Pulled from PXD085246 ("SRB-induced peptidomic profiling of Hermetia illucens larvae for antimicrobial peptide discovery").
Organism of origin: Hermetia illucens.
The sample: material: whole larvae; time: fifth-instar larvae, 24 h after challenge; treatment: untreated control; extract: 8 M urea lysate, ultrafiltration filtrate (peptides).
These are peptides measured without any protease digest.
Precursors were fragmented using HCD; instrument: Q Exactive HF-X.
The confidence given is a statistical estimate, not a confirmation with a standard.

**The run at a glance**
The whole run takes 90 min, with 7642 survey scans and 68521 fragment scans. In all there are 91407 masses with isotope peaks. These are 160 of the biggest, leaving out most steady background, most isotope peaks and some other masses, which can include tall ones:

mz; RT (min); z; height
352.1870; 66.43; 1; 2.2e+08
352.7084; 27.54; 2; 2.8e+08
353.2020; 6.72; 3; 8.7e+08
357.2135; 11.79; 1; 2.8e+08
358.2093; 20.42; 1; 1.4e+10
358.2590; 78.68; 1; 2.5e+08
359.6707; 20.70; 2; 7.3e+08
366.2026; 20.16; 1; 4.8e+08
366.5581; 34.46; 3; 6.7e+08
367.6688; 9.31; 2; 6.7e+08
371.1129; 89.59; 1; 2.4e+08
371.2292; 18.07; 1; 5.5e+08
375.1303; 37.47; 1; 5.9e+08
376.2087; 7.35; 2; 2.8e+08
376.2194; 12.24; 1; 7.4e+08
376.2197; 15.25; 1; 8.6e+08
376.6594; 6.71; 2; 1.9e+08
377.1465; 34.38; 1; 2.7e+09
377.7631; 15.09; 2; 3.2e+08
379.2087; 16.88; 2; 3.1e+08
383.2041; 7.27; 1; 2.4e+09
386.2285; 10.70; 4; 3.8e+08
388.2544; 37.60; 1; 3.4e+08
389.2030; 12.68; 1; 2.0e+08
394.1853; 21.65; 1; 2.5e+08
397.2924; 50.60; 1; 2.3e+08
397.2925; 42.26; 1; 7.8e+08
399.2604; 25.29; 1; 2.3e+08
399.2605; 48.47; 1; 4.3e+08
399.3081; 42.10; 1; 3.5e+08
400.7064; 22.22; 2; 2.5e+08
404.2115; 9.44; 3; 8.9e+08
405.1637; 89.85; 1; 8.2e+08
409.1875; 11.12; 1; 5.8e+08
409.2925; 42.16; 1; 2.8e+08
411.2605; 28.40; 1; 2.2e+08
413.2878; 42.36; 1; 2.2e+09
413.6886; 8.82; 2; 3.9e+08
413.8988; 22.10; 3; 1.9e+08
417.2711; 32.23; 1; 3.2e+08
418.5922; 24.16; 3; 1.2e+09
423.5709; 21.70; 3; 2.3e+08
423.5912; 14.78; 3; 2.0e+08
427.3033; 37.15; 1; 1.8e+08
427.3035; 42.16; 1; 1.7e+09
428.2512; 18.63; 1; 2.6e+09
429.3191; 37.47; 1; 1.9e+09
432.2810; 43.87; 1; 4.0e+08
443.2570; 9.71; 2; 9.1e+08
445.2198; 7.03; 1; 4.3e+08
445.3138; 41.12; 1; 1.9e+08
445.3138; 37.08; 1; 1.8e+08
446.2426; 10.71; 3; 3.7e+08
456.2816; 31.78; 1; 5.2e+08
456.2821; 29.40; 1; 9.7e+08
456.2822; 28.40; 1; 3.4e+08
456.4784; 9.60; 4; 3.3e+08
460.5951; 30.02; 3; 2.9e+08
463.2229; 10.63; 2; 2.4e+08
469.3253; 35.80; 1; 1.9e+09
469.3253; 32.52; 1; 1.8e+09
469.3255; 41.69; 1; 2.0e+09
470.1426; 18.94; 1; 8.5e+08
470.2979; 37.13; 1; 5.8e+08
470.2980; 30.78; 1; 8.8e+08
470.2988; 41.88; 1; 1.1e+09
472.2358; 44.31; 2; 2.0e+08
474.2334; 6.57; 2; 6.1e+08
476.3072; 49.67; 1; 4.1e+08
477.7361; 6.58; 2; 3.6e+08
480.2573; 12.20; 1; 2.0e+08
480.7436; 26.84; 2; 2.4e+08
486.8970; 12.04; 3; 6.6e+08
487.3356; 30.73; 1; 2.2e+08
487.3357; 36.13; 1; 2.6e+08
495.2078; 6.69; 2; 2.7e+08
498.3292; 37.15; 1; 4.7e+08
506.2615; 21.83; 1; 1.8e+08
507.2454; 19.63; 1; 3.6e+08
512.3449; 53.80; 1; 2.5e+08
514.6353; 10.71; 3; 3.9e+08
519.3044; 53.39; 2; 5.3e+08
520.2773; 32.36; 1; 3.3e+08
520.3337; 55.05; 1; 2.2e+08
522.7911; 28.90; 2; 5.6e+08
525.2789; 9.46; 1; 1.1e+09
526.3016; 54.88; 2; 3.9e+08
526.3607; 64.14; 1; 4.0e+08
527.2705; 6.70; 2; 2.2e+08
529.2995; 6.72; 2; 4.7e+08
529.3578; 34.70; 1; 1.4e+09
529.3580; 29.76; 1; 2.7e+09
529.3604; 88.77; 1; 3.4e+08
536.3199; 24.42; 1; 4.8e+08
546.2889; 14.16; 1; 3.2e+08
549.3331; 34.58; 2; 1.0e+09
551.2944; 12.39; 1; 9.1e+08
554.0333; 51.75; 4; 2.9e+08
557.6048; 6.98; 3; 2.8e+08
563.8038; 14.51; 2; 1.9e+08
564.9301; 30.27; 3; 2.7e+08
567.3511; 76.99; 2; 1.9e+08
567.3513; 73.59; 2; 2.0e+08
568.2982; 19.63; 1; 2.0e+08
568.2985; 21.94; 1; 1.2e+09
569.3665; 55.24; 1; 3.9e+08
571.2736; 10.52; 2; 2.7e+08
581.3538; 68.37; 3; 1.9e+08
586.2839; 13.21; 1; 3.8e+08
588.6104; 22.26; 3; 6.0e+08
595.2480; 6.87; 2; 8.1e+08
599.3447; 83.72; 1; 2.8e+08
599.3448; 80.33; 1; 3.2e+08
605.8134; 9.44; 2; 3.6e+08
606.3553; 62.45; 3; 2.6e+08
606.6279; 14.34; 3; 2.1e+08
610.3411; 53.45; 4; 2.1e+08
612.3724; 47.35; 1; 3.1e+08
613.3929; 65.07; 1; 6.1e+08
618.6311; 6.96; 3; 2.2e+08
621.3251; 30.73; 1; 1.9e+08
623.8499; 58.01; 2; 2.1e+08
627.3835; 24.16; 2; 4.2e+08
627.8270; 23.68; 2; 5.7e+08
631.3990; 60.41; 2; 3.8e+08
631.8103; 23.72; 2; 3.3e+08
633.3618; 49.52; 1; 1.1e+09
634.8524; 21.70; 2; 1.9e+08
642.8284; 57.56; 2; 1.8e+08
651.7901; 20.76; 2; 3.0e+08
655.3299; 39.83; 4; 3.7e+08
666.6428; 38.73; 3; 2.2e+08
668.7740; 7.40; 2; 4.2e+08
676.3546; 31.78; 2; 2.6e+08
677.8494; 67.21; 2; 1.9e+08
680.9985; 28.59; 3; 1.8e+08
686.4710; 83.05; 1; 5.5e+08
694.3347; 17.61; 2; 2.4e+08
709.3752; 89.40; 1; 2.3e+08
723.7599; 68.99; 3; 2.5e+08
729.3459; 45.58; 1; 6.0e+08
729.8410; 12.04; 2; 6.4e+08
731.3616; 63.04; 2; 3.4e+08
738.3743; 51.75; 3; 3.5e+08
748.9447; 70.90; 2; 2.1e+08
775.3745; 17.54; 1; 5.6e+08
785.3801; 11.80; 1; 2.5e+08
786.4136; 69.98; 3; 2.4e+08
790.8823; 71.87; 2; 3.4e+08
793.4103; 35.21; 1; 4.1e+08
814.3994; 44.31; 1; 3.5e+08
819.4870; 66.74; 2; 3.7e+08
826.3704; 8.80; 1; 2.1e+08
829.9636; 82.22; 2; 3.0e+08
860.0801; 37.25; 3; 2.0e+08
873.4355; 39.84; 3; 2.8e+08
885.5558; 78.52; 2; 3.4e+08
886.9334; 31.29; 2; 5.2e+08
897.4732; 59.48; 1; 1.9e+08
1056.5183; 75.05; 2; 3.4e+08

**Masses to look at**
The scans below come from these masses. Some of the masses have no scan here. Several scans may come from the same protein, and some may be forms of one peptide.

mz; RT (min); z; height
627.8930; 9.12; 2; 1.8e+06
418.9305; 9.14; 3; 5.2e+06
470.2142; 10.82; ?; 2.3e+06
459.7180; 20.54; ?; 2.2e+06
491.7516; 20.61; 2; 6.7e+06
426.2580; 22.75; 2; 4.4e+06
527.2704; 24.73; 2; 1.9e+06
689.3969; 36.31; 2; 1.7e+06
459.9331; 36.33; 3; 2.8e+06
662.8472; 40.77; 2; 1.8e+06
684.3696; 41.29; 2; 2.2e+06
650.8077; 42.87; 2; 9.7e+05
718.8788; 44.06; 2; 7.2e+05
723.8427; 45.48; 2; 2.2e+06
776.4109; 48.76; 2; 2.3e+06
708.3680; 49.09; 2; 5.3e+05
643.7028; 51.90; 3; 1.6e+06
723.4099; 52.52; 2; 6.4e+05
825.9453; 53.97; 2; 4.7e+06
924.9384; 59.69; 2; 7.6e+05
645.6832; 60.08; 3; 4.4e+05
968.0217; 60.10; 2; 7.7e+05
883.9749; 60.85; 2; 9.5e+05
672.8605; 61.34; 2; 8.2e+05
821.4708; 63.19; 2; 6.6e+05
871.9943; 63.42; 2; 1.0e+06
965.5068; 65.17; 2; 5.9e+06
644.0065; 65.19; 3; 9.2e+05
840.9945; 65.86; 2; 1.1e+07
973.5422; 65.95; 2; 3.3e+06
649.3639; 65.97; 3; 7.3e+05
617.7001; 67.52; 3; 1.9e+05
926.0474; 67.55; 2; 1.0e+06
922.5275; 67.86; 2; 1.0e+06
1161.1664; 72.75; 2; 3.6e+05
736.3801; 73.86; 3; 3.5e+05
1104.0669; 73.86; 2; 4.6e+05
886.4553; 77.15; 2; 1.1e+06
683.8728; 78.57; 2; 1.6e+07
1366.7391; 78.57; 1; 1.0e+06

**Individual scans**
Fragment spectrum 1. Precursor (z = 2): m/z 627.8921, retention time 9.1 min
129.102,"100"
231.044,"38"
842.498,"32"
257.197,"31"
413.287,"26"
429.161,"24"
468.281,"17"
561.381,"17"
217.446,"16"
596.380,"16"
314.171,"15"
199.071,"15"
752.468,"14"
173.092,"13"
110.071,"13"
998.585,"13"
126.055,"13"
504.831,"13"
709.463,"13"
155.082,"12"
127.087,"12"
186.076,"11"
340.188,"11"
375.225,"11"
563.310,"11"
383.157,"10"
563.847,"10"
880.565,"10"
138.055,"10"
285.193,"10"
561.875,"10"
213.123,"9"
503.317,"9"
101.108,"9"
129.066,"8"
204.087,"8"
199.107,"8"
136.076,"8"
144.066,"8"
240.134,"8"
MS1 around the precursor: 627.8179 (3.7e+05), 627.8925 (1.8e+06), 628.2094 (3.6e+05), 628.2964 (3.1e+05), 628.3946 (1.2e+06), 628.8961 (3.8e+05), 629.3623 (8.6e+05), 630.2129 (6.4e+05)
Putative IDs:
#1 KKGVPLEKKLD	0.99
Assignments: y3 = 375.225, y4 = 503.317, y7 = 842.498, y9 = 998.585, y10²⁺ = 563.847, b2 = 257.197, b4 = 413.287, b7 = 752.468, b8 = 880.565, b9²⁺ = 504.831, b10²⁺ = 561.381, a1 = 101.108, internal KGV = 285.193, internal PLE = 340.188, internal PLEK = 468.281, internal PLEKK = 596.380, internal PLEKKL = 709.463

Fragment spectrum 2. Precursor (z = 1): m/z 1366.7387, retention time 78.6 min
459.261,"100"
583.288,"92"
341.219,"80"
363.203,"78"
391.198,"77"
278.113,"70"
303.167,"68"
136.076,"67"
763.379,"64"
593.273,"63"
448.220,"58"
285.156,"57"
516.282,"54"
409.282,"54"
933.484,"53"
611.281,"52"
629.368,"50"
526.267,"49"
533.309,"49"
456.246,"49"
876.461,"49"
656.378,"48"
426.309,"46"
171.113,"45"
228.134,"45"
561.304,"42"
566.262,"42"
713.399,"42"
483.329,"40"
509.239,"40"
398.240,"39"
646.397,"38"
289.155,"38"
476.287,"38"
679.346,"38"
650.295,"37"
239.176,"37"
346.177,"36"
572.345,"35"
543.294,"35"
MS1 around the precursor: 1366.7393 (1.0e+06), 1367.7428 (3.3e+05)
Putative IDs:
#1 GLLGLGYGYGINGL	0.60
Assignments: y3 = 303.167, b2 = 171.113, b4 = 341.219, y3-H2O = 285.156, y4-H2O = 398.240, b7-H2O = 656.378, b8-H2O = 713.399, b9-H2O = 876.461, b10-H2O = 933.484, internal GLG = 228.134, internal GYG = 278.113, internal GLGY = 391.198, internal YGIN = 448.220, Y immonium = 136.076

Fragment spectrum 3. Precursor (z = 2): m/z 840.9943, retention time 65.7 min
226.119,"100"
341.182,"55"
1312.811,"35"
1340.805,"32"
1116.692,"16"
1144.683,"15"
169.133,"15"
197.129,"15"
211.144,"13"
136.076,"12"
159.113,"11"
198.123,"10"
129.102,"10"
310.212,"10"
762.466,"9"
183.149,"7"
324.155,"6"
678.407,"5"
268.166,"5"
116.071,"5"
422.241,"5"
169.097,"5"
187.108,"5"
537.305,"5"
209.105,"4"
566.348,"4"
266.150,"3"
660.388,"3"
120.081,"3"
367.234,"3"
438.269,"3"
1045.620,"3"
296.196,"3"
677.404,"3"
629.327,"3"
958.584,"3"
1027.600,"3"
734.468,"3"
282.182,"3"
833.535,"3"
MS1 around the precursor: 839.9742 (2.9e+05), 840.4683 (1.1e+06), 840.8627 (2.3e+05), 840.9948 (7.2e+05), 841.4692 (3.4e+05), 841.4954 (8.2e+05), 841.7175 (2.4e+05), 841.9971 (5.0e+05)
Putative IDs:
#1 VNRPVPVPVSVPVPQP	0.90
Assignments: y1 = 116.071, y3 = 341.182, y5 = 537.305, b5 = 566.348, b7 = 762.466, b9 = 958.584, b10 = 1045.620, b11 = 1144.683, b13 = 1340.805, y2-H2O = 226.119, y3-NH3 = 324.155, y4-H2O = 422.241, b10-H2O = 1027.600, a7 = 734.468, a11 = 1116.692, a13 = 1312.811, internal VPV = 296.196

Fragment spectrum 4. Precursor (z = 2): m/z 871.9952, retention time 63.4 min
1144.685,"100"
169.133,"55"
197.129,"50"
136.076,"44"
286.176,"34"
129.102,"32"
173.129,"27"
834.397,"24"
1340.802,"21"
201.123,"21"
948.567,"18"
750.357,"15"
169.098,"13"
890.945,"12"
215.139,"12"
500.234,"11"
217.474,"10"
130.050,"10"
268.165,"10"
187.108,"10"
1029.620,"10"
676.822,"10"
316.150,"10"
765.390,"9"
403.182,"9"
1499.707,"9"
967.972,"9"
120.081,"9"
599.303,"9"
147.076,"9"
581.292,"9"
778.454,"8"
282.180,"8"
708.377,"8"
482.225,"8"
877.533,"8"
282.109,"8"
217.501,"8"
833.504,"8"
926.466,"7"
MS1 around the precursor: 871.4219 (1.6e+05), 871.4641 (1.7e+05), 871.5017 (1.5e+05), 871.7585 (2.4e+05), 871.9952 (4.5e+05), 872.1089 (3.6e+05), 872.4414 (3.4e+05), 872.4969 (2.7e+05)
Putative IDs:
#1 TVDSPVPVAVNRPVPVP	0.99
Assignments: y2 = 215.139, y7 = 778.454, y8 = 877.533, y9 = 948.567, y11 = 1144.685, y13 = 1340.802, b2 = 201.123, b3 = 316.150, b4 = 403.182, b5 = 500.234, b6 = 599.303, y2-H2O = 197.129, b5-H2O = 482.225, b6-H2O = 581.292, a2 = 173.129, internal PVA = 268.165

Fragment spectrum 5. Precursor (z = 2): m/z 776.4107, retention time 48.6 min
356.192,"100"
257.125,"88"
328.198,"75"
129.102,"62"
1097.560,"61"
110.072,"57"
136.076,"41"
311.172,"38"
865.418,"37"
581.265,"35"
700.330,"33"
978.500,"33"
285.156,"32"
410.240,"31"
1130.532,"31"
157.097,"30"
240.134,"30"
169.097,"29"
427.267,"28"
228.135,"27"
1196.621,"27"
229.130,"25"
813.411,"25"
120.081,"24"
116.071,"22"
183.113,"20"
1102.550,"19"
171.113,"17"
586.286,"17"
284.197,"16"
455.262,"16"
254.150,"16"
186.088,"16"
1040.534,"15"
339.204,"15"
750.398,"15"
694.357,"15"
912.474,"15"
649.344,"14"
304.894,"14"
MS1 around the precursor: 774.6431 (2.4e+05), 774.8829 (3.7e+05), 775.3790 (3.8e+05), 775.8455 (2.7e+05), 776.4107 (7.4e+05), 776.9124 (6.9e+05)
Putative IDs:
#1 VGAGAVGGAVLGGHTDIT	0.99
Assignments: y5 = 586.286, y7 = 700.330, y8 = 813.411, y9 = 912.474, y11 = 1040.534, y12 = 1097.560, y13 = 1196.621, b2 = 157.097, b3 = 228.135, b4 = 285.156, b5 = 356.192, b6 = 455.262, a2 = 129.102, a5 = 328.198, a6 = 427.267, internal AV = 171.113, internal GAG = 186.088, internal GAGA = 257.125, internal AVL = 284.197, H immonium = 110.072

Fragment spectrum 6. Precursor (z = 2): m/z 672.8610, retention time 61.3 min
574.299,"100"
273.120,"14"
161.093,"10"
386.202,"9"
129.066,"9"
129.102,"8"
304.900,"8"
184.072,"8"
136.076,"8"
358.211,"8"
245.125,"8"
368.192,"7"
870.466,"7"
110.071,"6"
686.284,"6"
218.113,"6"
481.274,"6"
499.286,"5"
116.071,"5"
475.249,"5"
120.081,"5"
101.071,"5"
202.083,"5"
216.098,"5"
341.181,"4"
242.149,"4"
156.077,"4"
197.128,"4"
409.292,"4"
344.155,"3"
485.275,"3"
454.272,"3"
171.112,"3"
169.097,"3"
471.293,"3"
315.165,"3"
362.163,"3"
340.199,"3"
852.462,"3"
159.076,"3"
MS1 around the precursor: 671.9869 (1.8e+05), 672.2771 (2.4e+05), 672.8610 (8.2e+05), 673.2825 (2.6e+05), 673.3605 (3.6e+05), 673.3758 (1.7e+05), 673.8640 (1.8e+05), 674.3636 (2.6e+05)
Putative IDs:
#1 GSGALLGSGAVLGSGAA	0.99
Assignments: y2 = 161.093, y3 = 218.113, y5 = 362.163, y6 = 475.249, b3 = 202.083, b4 = 273.120, b5 = 386.202, b6 = 499.286, b11 = 870.466, y5-H2O = 344.155, b3-H2O = 184.072, b5-H2O = 368.192, b6-H2O = 481.274, b11-H2O = 852.462, a4 = 245.125, a5 = 358.211, a6 = 471.293, internal SGA = 216.098, internal GAL = 242.149, internal LGSG = 315.165

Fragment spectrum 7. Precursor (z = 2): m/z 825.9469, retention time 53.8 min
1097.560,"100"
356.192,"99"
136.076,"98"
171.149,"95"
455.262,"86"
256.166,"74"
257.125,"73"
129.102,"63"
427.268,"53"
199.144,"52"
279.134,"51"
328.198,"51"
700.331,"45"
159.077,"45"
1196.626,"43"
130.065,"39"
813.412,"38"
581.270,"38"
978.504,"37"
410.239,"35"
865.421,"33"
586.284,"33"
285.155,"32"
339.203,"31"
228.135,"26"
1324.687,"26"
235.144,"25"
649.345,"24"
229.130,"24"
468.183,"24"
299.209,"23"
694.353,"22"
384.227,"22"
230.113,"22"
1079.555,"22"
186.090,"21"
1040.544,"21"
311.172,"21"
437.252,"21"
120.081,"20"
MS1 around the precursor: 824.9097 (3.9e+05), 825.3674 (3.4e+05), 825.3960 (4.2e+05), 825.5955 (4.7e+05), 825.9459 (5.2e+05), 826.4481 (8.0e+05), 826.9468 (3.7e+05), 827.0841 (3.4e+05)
Compared with scan 5, the neutral mass is about 99.07 Da heavier. Shared peaks include scan 5's y5, y7, y8, y11, y12 and y13. Shifted by that mass: scan 5's b2 to 256.166 (b3 here), b4 to 384.227 (b5 here), b5 to 455.262 (b6 here).
Putative IDs:
#1 VVGAGAVGGAVLGGHTDIT	0.99
Assignments: y5 = 586.284, y7 = 700.331, y8 = 813.412, y11 = 1040.544, y12 = 1097.560, y13 = 1196.626, y15 = 1324.687, b2 = 199.144, b3 = 256.166, b5 = 384.227, b6 = 455.262, y12-H2O = 1079.555, b6-H2O = 437.252, a2 = 171.149, a6 = 427.268, internal VGA = 228.135, internal GAGA = 257.125, internal VGAG = 285.155

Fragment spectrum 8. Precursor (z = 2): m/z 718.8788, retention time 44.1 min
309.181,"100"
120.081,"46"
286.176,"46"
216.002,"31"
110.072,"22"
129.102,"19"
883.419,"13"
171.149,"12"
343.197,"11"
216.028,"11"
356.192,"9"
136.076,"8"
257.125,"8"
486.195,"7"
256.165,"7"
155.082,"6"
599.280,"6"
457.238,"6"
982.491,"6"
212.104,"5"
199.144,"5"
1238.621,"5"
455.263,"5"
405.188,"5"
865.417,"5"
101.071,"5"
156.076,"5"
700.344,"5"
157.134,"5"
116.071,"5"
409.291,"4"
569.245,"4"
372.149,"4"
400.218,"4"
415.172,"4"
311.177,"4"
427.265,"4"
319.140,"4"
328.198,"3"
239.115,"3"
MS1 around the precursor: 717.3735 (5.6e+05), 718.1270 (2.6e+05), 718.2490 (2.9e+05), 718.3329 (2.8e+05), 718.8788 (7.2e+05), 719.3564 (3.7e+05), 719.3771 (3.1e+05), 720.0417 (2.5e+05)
Relative to scan 7, the neutral mass is about 214.14 Da lighter. Recurring here: scan 7's b2, b3 and b6. Shifted by that mass: scan 7's y5 to 372.149 (y3 here), y7 to 486.195 (y5 here), y8 to 599.280 (y6 here), y12 to 883.419 (y10 here), y13 to 982.491 (y11 here).
Putative IDs:
#1 VVGAGAVGGAVLGGHTD	0.90
Assignments: y3 = 372.149, y5 = 486.195, y6 = 599.280, y10 = 883.419, y11 = 982.491, y15 = 1238.621, b2 = 199.144, b3 = 256.165, b6 = 455.263, y10-H2O = 865.417, a2 = 171.149, a6 = 427.265, internal GAGA = 257.125, H immonium = 110.072

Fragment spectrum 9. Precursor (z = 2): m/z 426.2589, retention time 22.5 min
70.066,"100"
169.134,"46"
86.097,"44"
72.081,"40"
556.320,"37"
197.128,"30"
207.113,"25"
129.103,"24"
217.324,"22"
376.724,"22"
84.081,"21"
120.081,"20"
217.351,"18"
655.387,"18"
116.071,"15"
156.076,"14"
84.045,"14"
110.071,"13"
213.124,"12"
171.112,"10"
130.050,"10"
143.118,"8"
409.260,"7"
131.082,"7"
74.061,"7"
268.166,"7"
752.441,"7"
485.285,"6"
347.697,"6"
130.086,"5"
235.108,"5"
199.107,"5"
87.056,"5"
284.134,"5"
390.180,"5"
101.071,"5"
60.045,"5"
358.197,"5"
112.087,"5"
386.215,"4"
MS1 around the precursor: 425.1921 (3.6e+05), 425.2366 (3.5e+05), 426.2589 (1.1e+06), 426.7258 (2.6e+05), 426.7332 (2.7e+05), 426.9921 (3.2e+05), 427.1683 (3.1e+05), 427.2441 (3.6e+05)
Putative IDs:
#1 VPVAVNRP	0.98
Assignments: y1 = 116.071, y3 = 386.215, y4 = 485.285, y5 = 556.320, y6 = 655.387, y7 = 752.441, y7²⁺ = 376.724, b2 = 197.128, a2 = 169.134, internal VA-CO = 143.118, internal VA = 171.112, internal PVA = 268.166, P immonium = 70.066, V immonium = 72.081, N immonium = 87.056, R-NH3 immonium = 112.087

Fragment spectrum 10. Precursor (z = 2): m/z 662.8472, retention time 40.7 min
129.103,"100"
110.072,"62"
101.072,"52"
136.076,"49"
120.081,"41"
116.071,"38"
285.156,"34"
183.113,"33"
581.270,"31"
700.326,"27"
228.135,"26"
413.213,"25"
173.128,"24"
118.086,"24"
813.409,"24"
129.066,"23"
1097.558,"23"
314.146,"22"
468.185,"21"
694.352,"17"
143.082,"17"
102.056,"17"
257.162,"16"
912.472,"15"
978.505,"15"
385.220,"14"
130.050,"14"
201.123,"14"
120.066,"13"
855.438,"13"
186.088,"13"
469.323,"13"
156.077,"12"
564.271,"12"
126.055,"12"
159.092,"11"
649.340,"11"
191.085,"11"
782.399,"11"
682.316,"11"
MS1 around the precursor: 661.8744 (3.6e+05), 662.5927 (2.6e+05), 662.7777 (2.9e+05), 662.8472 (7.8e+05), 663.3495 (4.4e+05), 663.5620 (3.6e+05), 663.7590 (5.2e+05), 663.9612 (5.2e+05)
Relative to scan 5, this peptide measures about 227.13 Da lighter. The peaks in common include that scan's y7, y8, y9 and y12. Moved by the same mass: scan 5's b5 to 129.066 (b2 here), b6 to 228.135 (b3 here).
Putative IDs:
#1 GAVGGAVLGGHTDIT	0.99
Assignments: y1 = 120.066, y7 = 700.326, y8 = 813.409, y9 = 912.472, y12 = 1097.558, b2 = 129.066, b3 = 228.135, b4 = 285.156, b6 = 413.213, y1-H2O = 102.056, y7-H2O = 682.316, a2 = 101.072, a4 = 257.162, a6 = 385.220, internal GGA = 186.088, H immonium = 110.072

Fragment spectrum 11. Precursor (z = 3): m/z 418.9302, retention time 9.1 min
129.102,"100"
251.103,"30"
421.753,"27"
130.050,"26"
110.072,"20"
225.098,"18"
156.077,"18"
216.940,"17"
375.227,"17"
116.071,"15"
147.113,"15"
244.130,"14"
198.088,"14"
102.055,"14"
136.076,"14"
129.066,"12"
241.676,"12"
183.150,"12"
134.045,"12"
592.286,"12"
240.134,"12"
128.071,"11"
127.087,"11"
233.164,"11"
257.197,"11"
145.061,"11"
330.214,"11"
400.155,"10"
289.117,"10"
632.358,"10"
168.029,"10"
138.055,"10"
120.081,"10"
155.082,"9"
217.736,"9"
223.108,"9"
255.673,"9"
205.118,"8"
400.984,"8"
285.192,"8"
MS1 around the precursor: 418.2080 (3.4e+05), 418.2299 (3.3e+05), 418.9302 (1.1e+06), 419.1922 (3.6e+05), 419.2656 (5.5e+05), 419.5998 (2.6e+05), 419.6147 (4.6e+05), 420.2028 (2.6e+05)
Putative IDs:
#1 KKGVPLEKKLD	0.99
Assignments: y1 = 134.045, y3 = 375.227, y5 = 632.358, y7²⁺ = 421.753, b2 = 257.197, b2²⁺ = 129.102, b5²⁺ = 255.673, internal KGV = 285.192, E immonium = 102.055

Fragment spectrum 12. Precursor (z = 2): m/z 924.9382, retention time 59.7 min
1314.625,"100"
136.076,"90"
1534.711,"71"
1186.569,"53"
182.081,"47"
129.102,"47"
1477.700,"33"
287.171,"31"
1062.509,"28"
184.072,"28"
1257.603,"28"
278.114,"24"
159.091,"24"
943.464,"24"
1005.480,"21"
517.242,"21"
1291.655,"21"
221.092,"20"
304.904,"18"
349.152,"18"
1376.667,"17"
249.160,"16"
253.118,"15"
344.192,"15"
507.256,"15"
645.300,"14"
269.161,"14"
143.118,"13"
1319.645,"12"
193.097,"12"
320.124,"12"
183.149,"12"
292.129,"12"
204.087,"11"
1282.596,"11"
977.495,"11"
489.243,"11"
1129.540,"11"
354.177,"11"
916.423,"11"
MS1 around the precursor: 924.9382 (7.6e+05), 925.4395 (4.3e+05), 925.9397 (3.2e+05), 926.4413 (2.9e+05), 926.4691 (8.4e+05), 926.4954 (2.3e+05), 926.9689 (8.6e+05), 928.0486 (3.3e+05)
Putative IDs:
#1 GSGLGYGAGWRSGLGYGAY	0.99
Assignments: y1 = 182.081, y2 = 253.118, y9 = 943.464, y10 = 1129.540, y11 = 1186.569, y12 = 1257.603, y13 = 1314.625, y14 = 1477.700, y15 = 1534.711, b11 = 1062.509, b14 = 1319.645, b15 = 1376.667, y3-H2O = 292.129, b3-H2O = 184.072, b5-H2O = 354.177, b6-H2O = 517.242, b8-H2O = 645.300, a14 = 1291.655, precursor-NH3²⁺ = 916.423, internal GY-CO = 193.097, internal GY = 221.092, internal GYG = 278.114, internal GYGA = 349.152, Y immonium = 136.076, W immonium = 159.091

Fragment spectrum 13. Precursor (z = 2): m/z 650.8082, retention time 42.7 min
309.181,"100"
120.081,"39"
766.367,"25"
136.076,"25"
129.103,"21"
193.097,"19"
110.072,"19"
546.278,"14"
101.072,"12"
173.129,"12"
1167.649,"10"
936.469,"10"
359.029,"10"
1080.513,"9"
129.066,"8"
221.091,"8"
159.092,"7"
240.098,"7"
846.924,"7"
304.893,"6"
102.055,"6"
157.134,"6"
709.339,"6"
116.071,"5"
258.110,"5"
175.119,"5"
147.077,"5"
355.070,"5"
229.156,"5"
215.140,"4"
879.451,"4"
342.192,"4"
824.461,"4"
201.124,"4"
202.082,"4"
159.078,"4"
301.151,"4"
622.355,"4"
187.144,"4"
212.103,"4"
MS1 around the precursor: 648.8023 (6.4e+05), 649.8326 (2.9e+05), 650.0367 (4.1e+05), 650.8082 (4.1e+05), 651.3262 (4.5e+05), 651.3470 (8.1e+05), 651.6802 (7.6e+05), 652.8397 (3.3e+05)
Putative IDs:
#1 GYGSGLGYGAGWR	0.99
Assignments: y1 = 175.119, y5 = 546.278, y6 = 709.339, y7 = 766.367, y8 = 879.451, y9 = 936.469, y11 = 1080.513, b2 = 221.091, a2 = 193.097, internal GSG = 202.082, Y immonium = 136.076, W immonium = 159.092

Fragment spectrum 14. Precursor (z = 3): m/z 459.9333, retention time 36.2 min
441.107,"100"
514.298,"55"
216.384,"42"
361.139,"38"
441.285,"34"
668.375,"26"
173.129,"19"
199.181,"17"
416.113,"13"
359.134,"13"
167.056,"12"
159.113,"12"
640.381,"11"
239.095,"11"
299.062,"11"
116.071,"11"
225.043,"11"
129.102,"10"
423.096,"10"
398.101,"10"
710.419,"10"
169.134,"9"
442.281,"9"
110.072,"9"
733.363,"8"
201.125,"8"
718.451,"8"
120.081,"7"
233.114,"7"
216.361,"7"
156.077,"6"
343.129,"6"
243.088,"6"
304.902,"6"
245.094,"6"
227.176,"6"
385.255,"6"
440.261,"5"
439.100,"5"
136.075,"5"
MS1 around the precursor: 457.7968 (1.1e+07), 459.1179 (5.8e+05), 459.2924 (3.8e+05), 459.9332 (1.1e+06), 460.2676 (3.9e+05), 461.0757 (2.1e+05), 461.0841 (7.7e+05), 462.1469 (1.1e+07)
Putative IDs:
#1 TVDRPVPVPIRE	0.90
Assignments: y4 = 514.298, y6 = 710.419, b2 = 201.125, b6 = 668.375, a2 = 173.129, a6 = 640.381

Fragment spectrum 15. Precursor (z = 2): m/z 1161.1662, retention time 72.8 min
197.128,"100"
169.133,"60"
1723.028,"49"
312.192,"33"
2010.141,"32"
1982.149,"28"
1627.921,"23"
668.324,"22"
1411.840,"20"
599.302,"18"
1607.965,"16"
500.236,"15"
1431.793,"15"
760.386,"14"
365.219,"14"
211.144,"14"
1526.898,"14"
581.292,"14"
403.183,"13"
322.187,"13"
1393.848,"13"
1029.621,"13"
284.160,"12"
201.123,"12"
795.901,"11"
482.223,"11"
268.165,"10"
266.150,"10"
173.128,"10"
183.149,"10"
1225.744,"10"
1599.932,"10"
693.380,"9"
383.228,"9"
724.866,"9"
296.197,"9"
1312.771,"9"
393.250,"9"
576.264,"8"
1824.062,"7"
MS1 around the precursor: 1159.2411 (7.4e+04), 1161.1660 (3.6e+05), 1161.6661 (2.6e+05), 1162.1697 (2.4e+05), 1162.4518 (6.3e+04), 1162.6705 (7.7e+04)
Against scan 4, this peptide measures about 578.34 Da heavier. The peaks in common include scan 4's b2, b4, b5 and b6. Moved by the same mass: scan 4's y9 to 1526.898 (y15 here), y11 to 1723.028 (y17 here).
Putative IDs:
#1 TVDSPVPVAVNRPVPVPVSVPVP	0.90
Assignments: y3 = 312.192, y15 = 1526.898, y17 = 1723.028, b2 = 201.123, b4 = 403.183, b5 = 500.236, b6 = 599.302, b14 = 1431.793, b16 = 1627.921, b20 = 2010.141, y2-H2O = 197.128, y4-H2O = 393.250, y16-H2O = 1607.965, b5-H2O = 482.223, b6-H2O = 581.292, a2 = 173.128, a16 = 1599.932, a20 = 1982.149, internal SPV-H2O = 266.150, internal PVA = 268.165, internal SPV = 284.160, internal VPV = 296.197, internal VPVS = 383.228

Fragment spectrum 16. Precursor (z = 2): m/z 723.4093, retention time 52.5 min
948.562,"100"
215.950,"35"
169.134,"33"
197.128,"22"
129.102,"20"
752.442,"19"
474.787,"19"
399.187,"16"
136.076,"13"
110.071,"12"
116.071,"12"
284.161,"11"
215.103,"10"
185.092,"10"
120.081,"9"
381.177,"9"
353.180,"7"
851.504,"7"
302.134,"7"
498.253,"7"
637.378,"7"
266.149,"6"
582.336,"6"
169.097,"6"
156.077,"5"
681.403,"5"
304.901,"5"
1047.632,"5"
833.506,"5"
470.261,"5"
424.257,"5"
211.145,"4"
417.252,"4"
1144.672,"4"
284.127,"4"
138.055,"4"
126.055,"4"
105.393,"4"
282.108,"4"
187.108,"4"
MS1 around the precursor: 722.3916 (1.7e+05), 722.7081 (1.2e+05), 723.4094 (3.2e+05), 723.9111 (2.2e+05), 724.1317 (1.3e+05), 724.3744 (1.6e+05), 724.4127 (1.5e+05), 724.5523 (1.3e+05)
Putative IDs:
#1 VDSPVPVAVNRPVP	0.99
Assignments: y1 = 116.071, y5 = 582.336, y6 = 681.403, y7 = 752.442, y8 = 851.504, y9 = 948.562, y9²⁺ = 474.787, y10 = 1047.632, b2 = 215.103, b3 = 302.134, b4 = 399.187, b5 = 498.253, y2-H2O = 197.128, b3-H2O = 284.127, b4-H2O = 381.177, a2 = 187.108, a5 = 470.261, internal SP = 185.092, internal SPV-H2O = 266.149, internal SPV = 284.161, internal PVAVNR = 637.378

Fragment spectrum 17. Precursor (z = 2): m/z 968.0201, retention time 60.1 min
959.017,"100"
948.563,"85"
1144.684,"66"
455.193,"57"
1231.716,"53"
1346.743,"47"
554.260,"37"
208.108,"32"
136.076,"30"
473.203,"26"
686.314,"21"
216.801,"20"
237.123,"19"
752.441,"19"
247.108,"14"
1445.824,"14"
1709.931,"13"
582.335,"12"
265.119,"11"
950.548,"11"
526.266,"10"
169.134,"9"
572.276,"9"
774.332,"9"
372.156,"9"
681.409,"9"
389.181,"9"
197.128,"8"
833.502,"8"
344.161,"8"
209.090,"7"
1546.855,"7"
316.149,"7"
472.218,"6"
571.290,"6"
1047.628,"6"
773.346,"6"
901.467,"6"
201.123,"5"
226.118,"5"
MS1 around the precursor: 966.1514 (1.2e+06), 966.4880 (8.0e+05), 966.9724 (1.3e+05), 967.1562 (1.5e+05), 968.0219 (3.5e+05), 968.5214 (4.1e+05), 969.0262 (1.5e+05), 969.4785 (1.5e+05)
Relative to scan 16, this peptide measures about 489.22 Da heavier. Shared peaks include scan 16's y5, y6, y7, y9 and y10.
Putative IDs:
#1 QPYTVDSPVPVAVNRPVP	0.99
Assignments: y5 = 582.335, y6 = 681.409, y7 = 752.441, y9 = 948.563, y10 = 1047.628, y11 = 1144.684, y12 = 1231.716, y13 = 1346.743, y14 = 1445.824, y15 = 1546.855, y16 = 1709.931, b2 = 226.118, b3 = 389.181, y2-H2O = 197.128, b2-H2O = 208.108, b2-NH3 = 209.090, b3-NH3 = 372.156, b4-H2O = 472.218, b4-NH3 = 473.203, b5-H2O = 571.290, b5-NH3 = 572.276, b6-H2O = 686.314, b7-H2O = 773.346, b7-NH3 = 774.332, precursor-H2O²⁺ = 959.017, internal TV = 201.123, internal YT-CO = 237.123, internal YT-H2O = 247.108, internal YT = 265.119, internal TVD = 316.149, Y immonium = 136.076

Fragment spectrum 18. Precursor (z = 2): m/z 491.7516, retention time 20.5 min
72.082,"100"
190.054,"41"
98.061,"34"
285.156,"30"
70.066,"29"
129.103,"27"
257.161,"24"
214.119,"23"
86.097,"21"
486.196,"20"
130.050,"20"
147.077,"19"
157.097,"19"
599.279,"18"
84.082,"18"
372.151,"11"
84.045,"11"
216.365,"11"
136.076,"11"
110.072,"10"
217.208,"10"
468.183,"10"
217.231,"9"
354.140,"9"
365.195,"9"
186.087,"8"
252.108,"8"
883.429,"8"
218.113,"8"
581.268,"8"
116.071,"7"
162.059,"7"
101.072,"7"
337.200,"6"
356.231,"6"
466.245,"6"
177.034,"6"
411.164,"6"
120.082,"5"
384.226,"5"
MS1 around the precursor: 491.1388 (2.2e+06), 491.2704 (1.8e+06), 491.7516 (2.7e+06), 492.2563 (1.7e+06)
Relative to scan 8, the neutral mass is about 454.25 Da lighter. The peaks in common include that scan's y3, y5, y6 and y10.
Putative IDs:
#1 VGGAVLGGHTD	0.99
Assignments: y3 = 372.151, y5 = 486.196, y6 = 599.279, y10 = 883.429, b2 = 157.097, b3 = 214.119, b4 = 285.156, b5 = 384.226, y3-H2O = 354.140, y4-H2O = 411.164, y5-H2O = 468.183, y6-H2O = 581.268, a2 = 129.103, a4 = 257.161, a5 = 356.231, internal GGA = 186.087, internal GGH = 252.108, internal LGGH = 365.195, V immonium = 72.082, L/I immonium = 86.097, H immonium = 110.072

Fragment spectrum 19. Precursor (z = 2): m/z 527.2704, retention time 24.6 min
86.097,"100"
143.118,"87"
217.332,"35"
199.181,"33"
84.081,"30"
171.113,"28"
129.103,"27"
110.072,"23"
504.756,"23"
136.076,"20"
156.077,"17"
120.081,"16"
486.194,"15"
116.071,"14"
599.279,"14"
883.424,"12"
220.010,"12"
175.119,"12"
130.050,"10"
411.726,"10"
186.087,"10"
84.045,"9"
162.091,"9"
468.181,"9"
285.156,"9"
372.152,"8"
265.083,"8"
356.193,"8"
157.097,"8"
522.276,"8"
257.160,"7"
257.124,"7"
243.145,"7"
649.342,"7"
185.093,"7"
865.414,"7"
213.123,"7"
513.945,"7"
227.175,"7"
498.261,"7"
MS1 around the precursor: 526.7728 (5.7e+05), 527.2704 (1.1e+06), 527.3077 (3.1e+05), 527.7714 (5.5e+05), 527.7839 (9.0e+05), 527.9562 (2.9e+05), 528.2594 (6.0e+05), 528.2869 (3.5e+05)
Against scan 18, the neutral mass is about 71.04 Da heavier. Recurring here: scan 18's y3, y5, y6 and y10. Shifted by that mass: that scan's b3 to 285.156 (b4 here), b4 to 356.193 (b5 here).
Putative IDs:
#1 AVGGAVLGGHTD	0.99
Assignments: y3 = 372.152, y5 = 486.194, y6 = 599.279, y10 = 883.424, b2 = 171.113, b4 = 285.156, b5 = 356.193, y5-H2O = 468.181, y10-H2O = 865.414, a2 = 143.118, a4 = 257.160, internal VG-CO = 129.103, internal VG = 157.097, internal GGA = 186.087, L/I immonium = 86.097, H immonium = 110.072

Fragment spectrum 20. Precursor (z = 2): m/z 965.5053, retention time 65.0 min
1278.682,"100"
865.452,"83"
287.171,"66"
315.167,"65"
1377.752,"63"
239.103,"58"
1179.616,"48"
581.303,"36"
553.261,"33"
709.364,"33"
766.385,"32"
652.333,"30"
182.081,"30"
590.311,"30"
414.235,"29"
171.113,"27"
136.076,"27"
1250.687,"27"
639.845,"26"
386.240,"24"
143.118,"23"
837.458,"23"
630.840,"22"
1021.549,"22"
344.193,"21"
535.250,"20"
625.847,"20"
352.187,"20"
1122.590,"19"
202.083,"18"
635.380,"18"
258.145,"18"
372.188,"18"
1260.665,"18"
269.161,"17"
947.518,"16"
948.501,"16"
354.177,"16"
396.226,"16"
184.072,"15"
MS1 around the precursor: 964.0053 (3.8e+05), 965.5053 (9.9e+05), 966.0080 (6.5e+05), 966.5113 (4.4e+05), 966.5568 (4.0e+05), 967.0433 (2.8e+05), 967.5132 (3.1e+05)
Putative IDs:
#1 SSGLGLGHGVVGTGVVGSGLGY	0.99
Assignments: y1 = 182.081, y2 = 239.103, y3 = 352.187, y6 = 553.261, y7 = 652.333, b8 = 709.364, b9 = 766.385, b10 = 865.452, b12 = 1021.549, b13 = 1122.590, b14 = 1179.616, b14²⁺ = 590.311, b15 = 1278.682, b15²⁺ = 639.845, b16 = 1377.752, y6-H2O = 535.250, b14-H2O²⁺ = 581.303, b15-H2O = 1260.665, b15-H2O²⁺ = 630.840, b20-H2O²⁺ = 837.458, a15 = 1250.687, internal GL-CO = 143.118, internal GL = 171.113, internal GSG-H2O = 184.072, internal GSG = 202.083, internal SGL = 258.145, internal SGLG = 315.167, Y immonium = 136.076

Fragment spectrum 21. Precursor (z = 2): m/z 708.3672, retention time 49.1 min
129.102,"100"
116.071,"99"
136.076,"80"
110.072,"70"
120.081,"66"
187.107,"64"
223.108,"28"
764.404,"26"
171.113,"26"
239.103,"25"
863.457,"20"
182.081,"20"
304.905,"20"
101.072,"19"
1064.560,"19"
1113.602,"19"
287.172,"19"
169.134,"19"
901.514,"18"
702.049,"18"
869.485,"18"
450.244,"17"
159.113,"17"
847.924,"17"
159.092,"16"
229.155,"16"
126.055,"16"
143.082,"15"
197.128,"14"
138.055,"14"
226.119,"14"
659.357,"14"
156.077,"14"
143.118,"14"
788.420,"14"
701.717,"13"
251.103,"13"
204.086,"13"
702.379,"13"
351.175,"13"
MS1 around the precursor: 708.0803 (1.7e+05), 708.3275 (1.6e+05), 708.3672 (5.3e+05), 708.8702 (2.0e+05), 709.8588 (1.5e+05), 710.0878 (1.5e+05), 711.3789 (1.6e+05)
Relative to scan 20, this peptide measures about 514.28 Da lighter. The peaks in common include scan 20's y1 and y2. Shifted by that mass: that scan's b10 to 351.175 (b4 here), b15 to 764.404 (b9 here), b16 to 863.457 (b10 here).
Putative IDs:
#1 GHGVVGTGVVGSGLGY	0.90
Assignments: y1 = 182.081, y2 = 239.103, b4 = 351.175, b5 = 450.244, b9 = 764.404, b10 = 863.457, b13 = 1064.560, H immonium = 110.072, Y immonium = 136.076

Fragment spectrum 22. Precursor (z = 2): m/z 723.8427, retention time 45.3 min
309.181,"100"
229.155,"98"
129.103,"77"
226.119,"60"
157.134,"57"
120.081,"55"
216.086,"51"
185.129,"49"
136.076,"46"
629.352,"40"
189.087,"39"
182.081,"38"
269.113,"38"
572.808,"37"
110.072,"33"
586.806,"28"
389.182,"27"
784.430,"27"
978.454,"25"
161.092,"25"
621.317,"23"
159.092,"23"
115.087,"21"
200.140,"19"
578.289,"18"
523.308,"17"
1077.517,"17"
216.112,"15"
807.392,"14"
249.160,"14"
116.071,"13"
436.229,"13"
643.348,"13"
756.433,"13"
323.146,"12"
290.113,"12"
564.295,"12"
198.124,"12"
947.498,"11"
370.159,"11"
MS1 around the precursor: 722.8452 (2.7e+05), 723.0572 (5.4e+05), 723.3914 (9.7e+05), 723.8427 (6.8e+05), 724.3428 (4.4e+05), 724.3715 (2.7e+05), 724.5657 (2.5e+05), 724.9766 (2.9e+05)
Putative IDs:
#1 GAGHLGGAWNGVTSY	0.99
Assignments: y1 = 182.081, y2 = 269.113, y3 = 370.159, b4 = 323.146, b5 = 436.229, b8 = 621.317, b9 = 807.392, b11 = 978.454, b12 = 1077.517, H immonium = 110.072, Y immonium = 136.076, W immonium = 159.092

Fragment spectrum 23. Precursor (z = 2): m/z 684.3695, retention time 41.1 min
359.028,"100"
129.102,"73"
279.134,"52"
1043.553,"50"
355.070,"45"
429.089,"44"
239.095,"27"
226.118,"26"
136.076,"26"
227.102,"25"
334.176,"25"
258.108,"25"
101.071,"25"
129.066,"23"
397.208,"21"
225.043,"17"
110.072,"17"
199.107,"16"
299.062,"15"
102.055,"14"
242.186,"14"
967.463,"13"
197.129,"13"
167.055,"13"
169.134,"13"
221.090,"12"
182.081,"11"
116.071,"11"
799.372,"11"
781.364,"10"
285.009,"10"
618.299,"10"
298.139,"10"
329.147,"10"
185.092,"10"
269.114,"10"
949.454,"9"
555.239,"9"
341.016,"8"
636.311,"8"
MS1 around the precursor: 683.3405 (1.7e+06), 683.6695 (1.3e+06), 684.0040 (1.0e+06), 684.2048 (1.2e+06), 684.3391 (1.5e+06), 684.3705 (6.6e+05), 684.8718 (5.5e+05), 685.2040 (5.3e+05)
Putative IDs:
#1 VPQPYTVDRPVP	0.45
Assignments: y1 = 116.071, y9 = 1043.553, b2 = 197.129, a2 = 169.134, Q immonium = 101.071, Y immonium = 136.076

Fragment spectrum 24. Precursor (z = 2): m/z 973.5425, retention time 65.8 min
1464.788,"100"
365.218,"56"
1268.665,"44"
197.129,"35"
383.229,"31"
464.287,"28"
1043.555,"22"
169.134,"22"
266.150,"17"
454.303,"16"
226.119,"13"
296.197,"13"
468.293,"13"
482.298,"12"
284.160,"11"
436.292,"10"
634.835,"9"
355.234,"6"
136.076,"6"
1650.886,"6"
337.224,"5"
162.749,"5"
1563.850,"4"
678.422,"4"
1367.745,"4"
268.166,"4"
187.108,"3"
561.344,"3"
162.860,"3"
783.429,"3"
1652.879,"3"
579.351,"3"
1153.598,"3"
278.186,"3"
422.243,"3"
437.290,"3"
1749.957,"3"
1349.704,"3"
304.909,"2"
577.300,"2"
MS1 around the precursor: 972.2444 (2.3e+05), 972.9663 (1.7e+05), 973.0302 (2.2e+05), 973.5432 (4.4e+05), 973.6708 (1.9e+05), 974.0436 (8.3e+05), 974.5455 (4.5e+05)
Putative IDs:
#1 VPVSVPVPQPYTVDRPVP	0.99
Assignments: y4 = 468.293, y7 = 783.429, y9 = 1043.555, y11 = 1268.665, y11²⁺ = 634.835, y12 = 1367.745, y13 = 1464.788, y14 = 1563.850, y15 = 1650.886, y16 = 1749.957, b2 = 197.129, b3 = 296.197, b4 = 383.229, b5 = 482.298, b6 = 579.351, b7 = 678.422, y10-H2O = 1153.598, y10-H2O²⁺ = 577.300, b3-H2O = 278.186, b4-H2O = 365.218, b5-H2O = 464.287, b6-H2O = 561.344, a2 = 169.134, a4 = 355.234, a5 = 454.303, internal VS = 187.108, internal PQ = 226.119, internal PVS-H2O = 266.150, internal PVS = 284.160, internal PVPQ = 422.243, Y immonium = 136.076

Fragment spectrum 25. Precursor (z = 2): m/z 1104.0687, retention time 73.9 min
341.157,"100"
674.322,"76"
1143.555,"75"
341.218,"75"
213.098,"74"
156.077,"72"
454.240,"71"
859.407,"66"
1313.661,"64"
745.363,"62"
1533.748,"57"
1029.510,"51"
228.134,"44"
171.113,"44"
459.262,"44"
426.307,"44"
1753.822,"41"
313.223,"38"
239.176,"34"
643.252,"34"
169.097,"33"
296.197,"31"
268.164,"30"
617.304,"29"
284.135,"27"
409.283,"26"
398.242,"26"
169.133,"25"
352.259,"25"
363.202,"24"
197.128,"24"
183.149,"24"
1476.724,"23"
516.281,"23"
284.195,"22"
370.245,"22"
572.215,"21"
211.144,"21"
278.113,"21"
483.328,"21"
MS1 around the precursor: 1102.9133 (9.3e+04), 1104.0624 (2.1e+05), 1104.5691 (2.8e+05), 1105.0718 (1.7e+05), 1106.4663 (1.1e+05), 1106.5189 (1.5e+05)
Putative IDs:
#1 GLLGLGYGYGINGLNAGYLGAGH	0.99
Assignments: y1 = 156.077, y2 = 213.098, y3 = 284.135, y4 = 341.157, y5 = 454.240, y6 = 617.304, y7 = 674.322, y8 = 745.363, y9 = 859.407, y11 = 1029.510, y12 = 1143.555, y14 = 1313.661, y15 = 1476.724, y16 = 1533.748, y18 = 1753.822, b2 = 171.113, b3 = 284.195, b4 = 341.218, a4 = 313.223, internal IN = 228.134, internal GYG = 278.113, internal INGL = 398.242

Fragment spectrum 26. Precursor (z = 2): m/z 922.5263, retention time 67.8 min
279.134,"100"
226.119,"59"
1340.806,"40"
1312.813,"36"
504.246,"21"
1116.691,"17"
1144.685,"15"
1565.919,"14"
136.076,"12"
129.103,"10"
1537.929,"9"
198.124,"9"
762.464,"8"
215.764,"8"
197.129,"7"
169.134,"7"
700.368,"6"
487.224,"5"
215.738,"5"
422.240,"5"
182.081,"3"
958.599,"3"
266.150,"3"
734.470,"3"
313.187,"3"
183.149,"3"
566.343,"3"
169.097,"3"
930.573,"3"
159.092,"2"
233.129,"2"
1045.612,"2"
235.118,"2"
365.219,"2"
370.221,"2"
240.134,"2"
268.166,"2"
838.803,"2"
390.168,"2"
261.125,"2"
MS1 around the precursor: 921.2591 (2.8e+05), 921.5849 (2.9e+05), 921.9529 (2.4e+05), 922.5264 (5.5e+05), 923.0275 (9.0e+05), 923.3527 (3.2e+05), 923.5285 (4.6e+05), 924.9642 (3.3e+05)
Compared with scan 3, the neutral mass is about 163.06 Da heavier. The peaks in common include scan 3's b5, b7, b10, b11 and b13. Moved by the same mass: that scan's y1 to 279.134 (y2 here), y3 to 504.246 (y4 here), y5 to 700.368 (y6 here).
Putative IDs:
#1 VNRPVPVPVSVPVPQPY	0.99
Assignments: y1 = 182.081, y2 = 279.134, y4 = 504.246, y6 = 700.368, b3 = 370.221, b5 = 566.343, b7 = 762.464, b10 = 1045.612, b11 = 1144.685, b13 = 1340.806, b15 = 1565.919, y2-H2O = 261.125, y3-NH3 = 390.168, y4-NH3 = 487.224, a7 = 734.470, a11 = 1116.691, a13 = 1312.813, a15 = 1537.929, internal PV-CO = 169.134, internal PV = 197.129, internal PQ-CO = 198.124, internal PQ = 226.119, internal PVPQ = 422.240, Y immonium = 136.076

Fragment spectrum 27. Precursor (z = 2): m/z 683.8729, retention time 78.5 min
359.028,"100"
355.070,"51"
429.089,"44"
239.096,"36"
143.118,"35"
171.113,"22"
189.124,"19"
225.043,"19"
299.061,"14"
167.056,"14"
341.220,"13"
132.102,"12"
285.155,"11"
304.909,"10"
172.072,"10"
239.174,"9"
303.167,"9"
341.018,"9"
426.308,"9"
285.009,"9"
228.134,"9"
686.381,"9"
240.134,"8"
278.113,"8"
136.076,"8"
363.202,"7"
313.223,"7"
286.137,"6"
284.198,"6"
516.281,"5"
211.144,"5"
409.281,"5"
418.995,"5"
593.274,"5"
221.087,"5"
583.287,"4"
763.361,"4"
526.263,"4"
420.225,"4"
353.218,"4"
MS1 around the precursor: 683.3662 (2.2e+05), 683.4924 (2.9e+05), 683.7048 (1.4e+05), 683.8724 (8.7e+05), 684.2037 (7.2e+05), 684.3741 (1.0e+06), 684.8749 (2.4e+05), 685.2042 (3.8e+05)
Against scan 25, the neutral mass is about 840.39 Da lighter. The peaks in common include that scan's b2, b3 and b4. Moved by the same mass: that scan's y11 to 189.124 (y2 here), y12 to 303.167 (y3 here).
Putative IDs:
#1 GLLGLGYGYGINGL	0.90
Assignments: y1 = 132.102, y2 = 189.124, y3 = 303.167, b2 = 171.113, b3 = 284.198, b4 = 341.220, y3-H2O = 285.155, y3-NH3 = 286.137, a2 = 143.118, a4 = 313.223, internal GLG = 228.134, internal GYG = 278.113, Y immonium = 136.076

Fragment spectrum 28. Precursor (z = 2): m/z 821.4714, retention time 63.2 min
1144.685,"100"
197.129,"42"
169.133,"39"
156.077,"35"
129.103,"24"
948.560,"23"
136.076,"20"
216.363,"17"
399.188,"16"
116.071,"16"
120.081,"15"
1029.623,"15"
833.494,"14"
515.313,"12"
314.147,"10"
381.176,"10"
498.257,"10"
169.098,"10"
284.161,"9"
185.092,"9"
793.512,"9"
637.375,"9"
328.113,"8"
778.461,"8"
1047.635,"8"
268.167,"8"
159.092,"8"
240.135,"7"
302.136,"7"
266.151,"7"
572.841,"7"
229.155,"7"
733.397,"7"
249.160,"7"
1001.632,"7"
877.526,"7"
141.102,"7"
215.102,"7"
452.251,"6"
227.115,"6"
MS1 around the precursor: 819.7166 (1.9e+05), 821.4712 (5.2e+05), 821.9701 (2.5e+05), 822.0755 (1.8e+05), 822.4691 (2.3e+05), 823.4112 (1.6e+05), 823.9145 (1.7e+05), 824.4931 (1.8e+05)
Compared with scan 4, the neutral mass is about 101.05 Da lighter. The peaks in common include scan 4's y7, y8, y9 and y11. Moved by the same mass: scan 4's b3 to 215.102 (b2 here), b4 to 302.136 (b3 here), b5 to 399.188 (b4 here), b6 to 498.257 (b5 here).
Putative IDs:
#1 VDSPVPVAVNRPVPVP	0.99
Assignments: y1 = 116.071, y7 = 778.461, y8 = 877.526, y9 = 948.560, y10 = 1047.635, y11 = 1144.685, y11²⁺ = 572.841, b2 = 215.102, b3 = 302.136, b4 = 399.188, b5 = 498.257, y2-H2O = 197.129, b4-H2O = 381.176, internal SPV-H2O = 266.151, internal PVA = 268.167, internal SPV = 284.161, internal PVAVNR = 637.375

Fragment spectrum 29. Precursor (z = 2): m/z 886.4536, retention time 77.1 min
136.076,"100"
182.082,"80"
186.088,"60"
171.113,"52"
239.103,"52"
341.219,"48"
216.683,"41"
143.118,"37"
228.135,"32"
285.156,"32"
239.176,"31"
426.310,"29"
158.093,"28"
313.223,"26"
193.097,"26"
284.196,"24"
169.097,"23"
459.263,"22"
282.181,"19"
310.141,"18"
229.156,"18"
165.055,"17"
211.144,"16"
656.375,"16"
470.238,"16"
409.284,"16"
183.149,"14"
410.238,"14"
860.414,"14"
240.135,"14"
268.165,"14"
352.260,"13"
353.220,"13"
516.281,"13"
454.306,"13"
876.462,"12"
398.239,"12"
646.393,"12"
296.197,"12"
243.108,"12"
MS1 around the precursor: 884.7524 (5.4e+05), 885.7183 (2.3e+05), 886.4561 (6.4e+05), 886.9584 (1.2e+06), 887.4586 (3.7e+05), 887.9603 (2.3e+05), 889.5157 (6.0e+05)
Compared with scan 27, the neutral mass is about 405.16 Da heavier. The peaks in common include that scan's b2, b3 and b4.
Putative IDs:
#1 GLLGLGYGYGINGLNAGY	0.90
Assignments: y1 = 182.082, y2 = 239.103, y3 = 310.141, b2 = 171.113, b3 = 284.196, b4 = 341.219, b5 = 454.306, b7-H2O = 656.375, b9-H2O = 876.462, a2 = 143.118, a4 = 313.223, a5 = 426.310, internal NA-CO = 158.093, internal NA = 186.088, internal IN = 228.135, internal NAG = 243.108, internal GIN = 285.156, internal INGL = 398.239, Y immonium = 136.076

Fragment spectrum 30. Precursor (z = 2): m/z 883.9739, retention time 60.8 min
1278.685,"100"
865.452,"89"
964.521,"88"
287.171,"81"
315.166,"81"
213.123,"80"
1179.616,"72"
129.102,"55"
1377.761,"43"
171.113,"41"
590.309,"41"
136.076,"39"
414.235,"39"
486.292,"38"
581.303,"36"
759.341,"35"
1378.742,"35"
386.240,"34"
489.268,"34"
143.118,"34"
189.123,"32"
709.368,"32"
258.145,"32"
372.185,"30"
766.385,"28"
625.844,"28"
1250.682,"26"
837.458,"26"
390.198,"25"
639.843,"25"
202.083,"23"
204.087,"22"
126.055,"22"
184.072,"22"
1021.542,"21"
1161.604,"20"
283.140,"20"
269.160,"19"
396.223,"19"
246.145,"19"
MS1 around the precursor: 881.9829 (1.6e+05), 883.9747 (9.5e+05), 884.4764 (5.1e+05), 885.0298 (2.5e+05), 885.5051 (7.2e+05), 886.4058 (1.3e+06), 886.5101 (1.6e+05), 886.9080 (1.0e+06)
Relative to scan 20, the neutral mass is about 163.06 Da lighter. Shared peaks include that scan's b9, b10, b12, b14, b14²⁺, b15, b15²⁺ and b16. Moved by the same mass: that scan's y3 to 189.123 (y2 here), y6 to 390.198 (y5 here), y7 to 489.268 (y6 here).
Putative IDs:
#1 SSGLGLGHGVVGTGVVGSGLG	0.99
Assignments: y2 = 189.123, y3 = 246.145, y5 = 390.198, y6 = 489.268, b8 = 709.368, b9 = 766.385, b10 = 865.452, b11 = 964.521, b12 = 1021.542, b14 = 1179.616, b14²⁺ = 590.309, b15 = 1278.685, b15²⁺ = 639.843, b16 = 1377.761, y2-H2O = 171.113, y4-H2O = 315.166, y5-H2O = 372.185, b14-H2O = 1161.604, b14-H2O²⁺ = 581.303, b20-H2O²⁺ = 837.458, a15 = 1250.682, internal GSG-H2O = 184.072, internal GSG = 202.083, internal SGL = 258.145

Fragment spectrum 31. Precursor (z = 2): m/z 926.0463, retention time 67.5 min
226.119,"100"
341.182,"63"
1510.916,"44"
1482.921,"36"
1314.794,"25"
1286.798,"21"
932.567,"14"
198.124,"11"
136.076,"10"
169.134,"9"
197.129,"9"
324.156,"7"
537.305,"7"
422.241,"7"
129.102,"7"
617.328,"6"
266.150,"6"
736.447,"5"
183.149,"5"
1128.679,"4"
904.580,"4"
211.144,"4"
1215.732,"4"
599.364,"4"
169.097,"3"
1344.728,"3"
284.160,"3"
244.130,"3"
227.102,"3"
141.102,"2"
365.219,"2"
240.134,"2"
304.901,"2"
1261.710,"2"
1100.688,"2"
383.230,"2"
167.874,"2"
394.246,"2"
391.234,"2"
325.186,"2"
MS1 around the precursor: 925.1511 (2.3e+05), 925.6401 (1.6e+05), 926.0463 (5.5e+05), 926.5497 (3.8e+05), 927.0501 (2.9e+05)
Compared with scan 3, this peptide measures about 170.10 Da heavier. Recurring here: that scan's y3 and y5. Moved by the same mass: scan 3's b5 to 736.447 (b7 here), b7 to 932.567 (b9 here), b9 to 1128.679 (b11 here), b10 to 1215.732 (b12 here), b11 to 1314.794 (b13 here).
Putative IDs:
#1 VAVNRPVPVPVSVPVPQP	0.90
Assignments: y2 = 244.130, y3 = 341.182, y5 = 537.305, b7 = 736.447, b9 = 932.567, b11 = 1128.679, b12 = 1215.732, b13 = 1314.794, b15 = 1510.916, y2-H2O = 226.119, y2-NH3 = 227.102, y3-NH3 = 324.156, y4-H2O = 422.241, b12-H2O²⁺ = 599.364, a9 = 904.580, a13 = 1286.798, a15 = 1482.921, internal PV-CO = 169.134, internal PV = 197.129, internal PVS-H2O = 266.150, internal PVS = 284.160, internal VPQ = 325.186, internal VPVS = 383.230

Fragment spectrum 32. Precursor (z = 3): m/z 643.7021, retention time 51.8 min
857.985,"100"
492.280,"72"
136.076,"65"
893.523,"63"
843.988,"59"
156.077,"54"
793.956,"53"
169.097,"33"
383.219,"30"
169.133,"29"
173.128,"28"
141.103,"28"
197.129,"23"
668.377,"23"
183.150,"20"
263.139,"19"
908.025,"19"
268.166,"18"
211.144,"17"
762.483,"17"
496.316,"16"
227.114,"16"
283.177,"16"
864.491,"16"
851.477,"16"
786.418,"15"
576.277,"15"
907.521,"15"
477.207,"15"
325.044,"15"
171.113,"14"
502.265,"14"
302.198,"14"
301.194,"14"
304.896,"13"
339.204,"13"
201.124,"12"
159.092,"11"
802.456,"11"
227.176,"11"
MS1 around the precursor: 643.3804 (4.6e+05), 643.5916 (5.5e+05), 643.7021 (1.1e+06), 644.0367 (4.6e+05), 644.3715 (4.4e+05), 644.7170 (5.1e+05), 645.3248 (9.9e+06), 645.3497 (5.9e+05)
Putative IDs:
#1 TVDRPVPVPIREVQQVP	0.90
Assignments: b2 = 201.124, b6 = 668.377, b7²⁺ = 383.219, b8 = 864.491, b14²⁺ = 793.956, b15²⁺ = 857.985, b16²⁺ = 907.521, y2-H2O = 197.129, a2 = 173.128, b16²⁺ M+1 = 908.025

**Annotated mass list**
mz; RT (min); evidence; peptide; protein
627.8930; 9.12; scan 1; KKGVPLEKKLD; Uncharacterized protein (A0A7R8URQ8)
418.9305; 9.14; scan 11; KKGVPLEKKLD; Uncharacterized protein (A0A7R8URQ8)
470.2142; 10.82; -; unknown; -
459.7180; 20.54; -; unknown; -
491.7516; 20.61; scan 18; VGGAVLGGHTD; Uncharacterized protein (A0A7R8URQ8)
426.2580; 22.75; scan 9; VPVAVNRP; Uncharacterized protein (A0A7R8URQ8)
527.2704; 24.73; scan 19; AVGGAVLGGHTD; Uncharacterized protein (A0A7R8URQ8)
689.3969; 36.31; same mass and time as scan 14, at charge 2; TVDRPVPVPIRE; Uncharacterized protein (A0A7R8URQ8)
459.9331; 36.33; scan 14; TVDRPVPVPIRE; Uncharacterized protein (A0A7R8URQ8)
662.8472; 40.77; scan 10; GAVGGAVLGGHTDIT; Uncharacterized protein (A0A7R8URQ8)
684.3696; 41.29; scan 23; VPQPYTVDRPVP (only a guess); Uncharacterized protein (A0A7R8URQ8), if the peptide is right
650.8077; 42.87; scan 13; GYGSGLGYGAGWR; Uncharacterized protein (A0A7R8URQ8)
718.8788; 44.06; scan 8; VVGAGAVGGAVLGGHTD; Uncharacterized protein (A0A7R8URQ8)
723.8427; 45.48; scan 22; GAGHLGGAWNGVTSY; Uncharacterized protein (A0A7R8URQ8)
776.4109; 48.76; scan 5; VGAGAVGGAVLGGHTDIT; Uncharacterized protein (A0A7R8URQ8)
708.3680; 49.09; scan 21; GHGVVGTGVVGSGLGY; Uncharacterized protein (A0A7R8URQ8)
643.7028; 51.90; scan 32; TVDRPVPVPIREVQQVP; Uncharacterized protein (A0A7R8URQ8)
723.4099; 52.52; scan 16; VDSPVPVAVNRPVP; Uncharacterized protein (A0A7R8URQ8)
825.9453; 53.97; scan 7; VVGAGAVGGAVLGGHTDIT; Uncharacterized protein (A0A7R8URQ8)
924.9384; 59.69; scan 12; GSGLGYGAGWRSGLGYGAY; Uncharacterized protein (A0A7R8URQ8)
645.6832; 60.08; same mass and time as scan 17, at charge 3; QPYTVDSPVPVAVNRPVP; Uncharacterized protein (A0A7R8URQ8)
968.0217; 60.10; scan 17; QPYTVDSPVPVAVNRPVP; Uncharacterized protein (A0A7R8URQ8)
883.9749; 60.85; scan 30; SSGLGLGHGVVGTGVVGSGLG; Uncharacterized protein (A0A7R8URQ8)
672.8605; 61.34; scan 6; GSGALLGSGAVLGSGAA; Uncharacterized protein (A0A7R8URQ8)
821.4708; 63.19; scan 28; VDSPVPVAVNRPVPVP; Uncharacterized protein (A0A7R8URQ8)
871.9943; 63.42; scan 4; TVDSPVPVAVNRPVPVP; Uncharacterized protein (A0A7R8URQ8)
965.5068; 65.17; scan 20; SSGLGLGHGVVGTGVVGSGLGY; Uncharacterized protein (A0A7R8URQ8)
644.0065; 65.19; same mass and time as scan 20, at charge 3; SSGLGLGHGVVGTGVVGSGLGY; Uncharacterized protein (A0A7R8URQ8)
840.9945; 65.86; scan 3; VNRPVPVPVSVPVPQP; Uncharacterized protein (A0A7R8URQ8)
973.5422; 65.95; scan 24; VPVSVPVPQPYTVDRPVP; Uncharacterized protein (A0A7R8URQ8)
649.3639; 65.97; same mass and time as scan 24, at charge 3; VPVSVPVPQPYTVDRPVP; Uncharacterized protein (A0A7R8URQ8)
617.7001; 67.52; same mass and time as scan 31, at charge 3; VAVNRPVPVPVSVPVPQP; Uncharacterized protein (A0A7R8URQ8)
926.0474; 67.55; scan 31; VAVNRPVPVPVSVPVPQP; Uncharacterized protein (A0A7R8URQ8)
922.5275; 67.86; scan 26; VNRPVPVPVSVPVPQPY; Uncharacterized protein (A0A7R8URQ8)
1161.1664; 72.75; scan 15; TVDSPVPVAVNRPVPVPVSVPVP; Uncharacterized protein (A0A7R8URQ8)
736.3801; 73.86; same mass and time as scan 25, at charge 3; GLLGLGYGYGINGLNAGYLGAGH; Uncharacterized protein (A0A7R8URQ8)
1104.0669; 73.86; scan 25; GLLGLGYGYGINGLNAGYLGAGH; Uncharacterized protein (A0A7R8URQ8)
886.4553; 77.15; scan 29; GLLGLGYGYGINGLNAGY; Uncharacterized protein (A0A7R8URQ8)
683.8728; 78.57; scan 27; GLLGLGYGYGINGL; Uncharacterized protein (A0A7R8URQ8)
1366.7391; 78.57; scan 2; GLLGLGYGYGINGL (uncertain); Uncharacterized protein (A0A7R8URQ8), if the peptide is right

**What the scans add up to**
- Scans 1, 3, 4, 5, 6, 7, 8, 9, 10, 11, 12, 13, 14, 15, 16, 17, 18, 19, 20, 21, 22, 24, 25, 26, 27, 28, 29, 30, 31 and 32: 29 peptides of Uncharacterized protein (HERILL_LOCUS8358, A0A7R8URQ8). These scans cover residues 20-30, 33-88, 100-137, 181-199 and 210-255 of its 613 residues. Scans 2 and 23 may belong here too.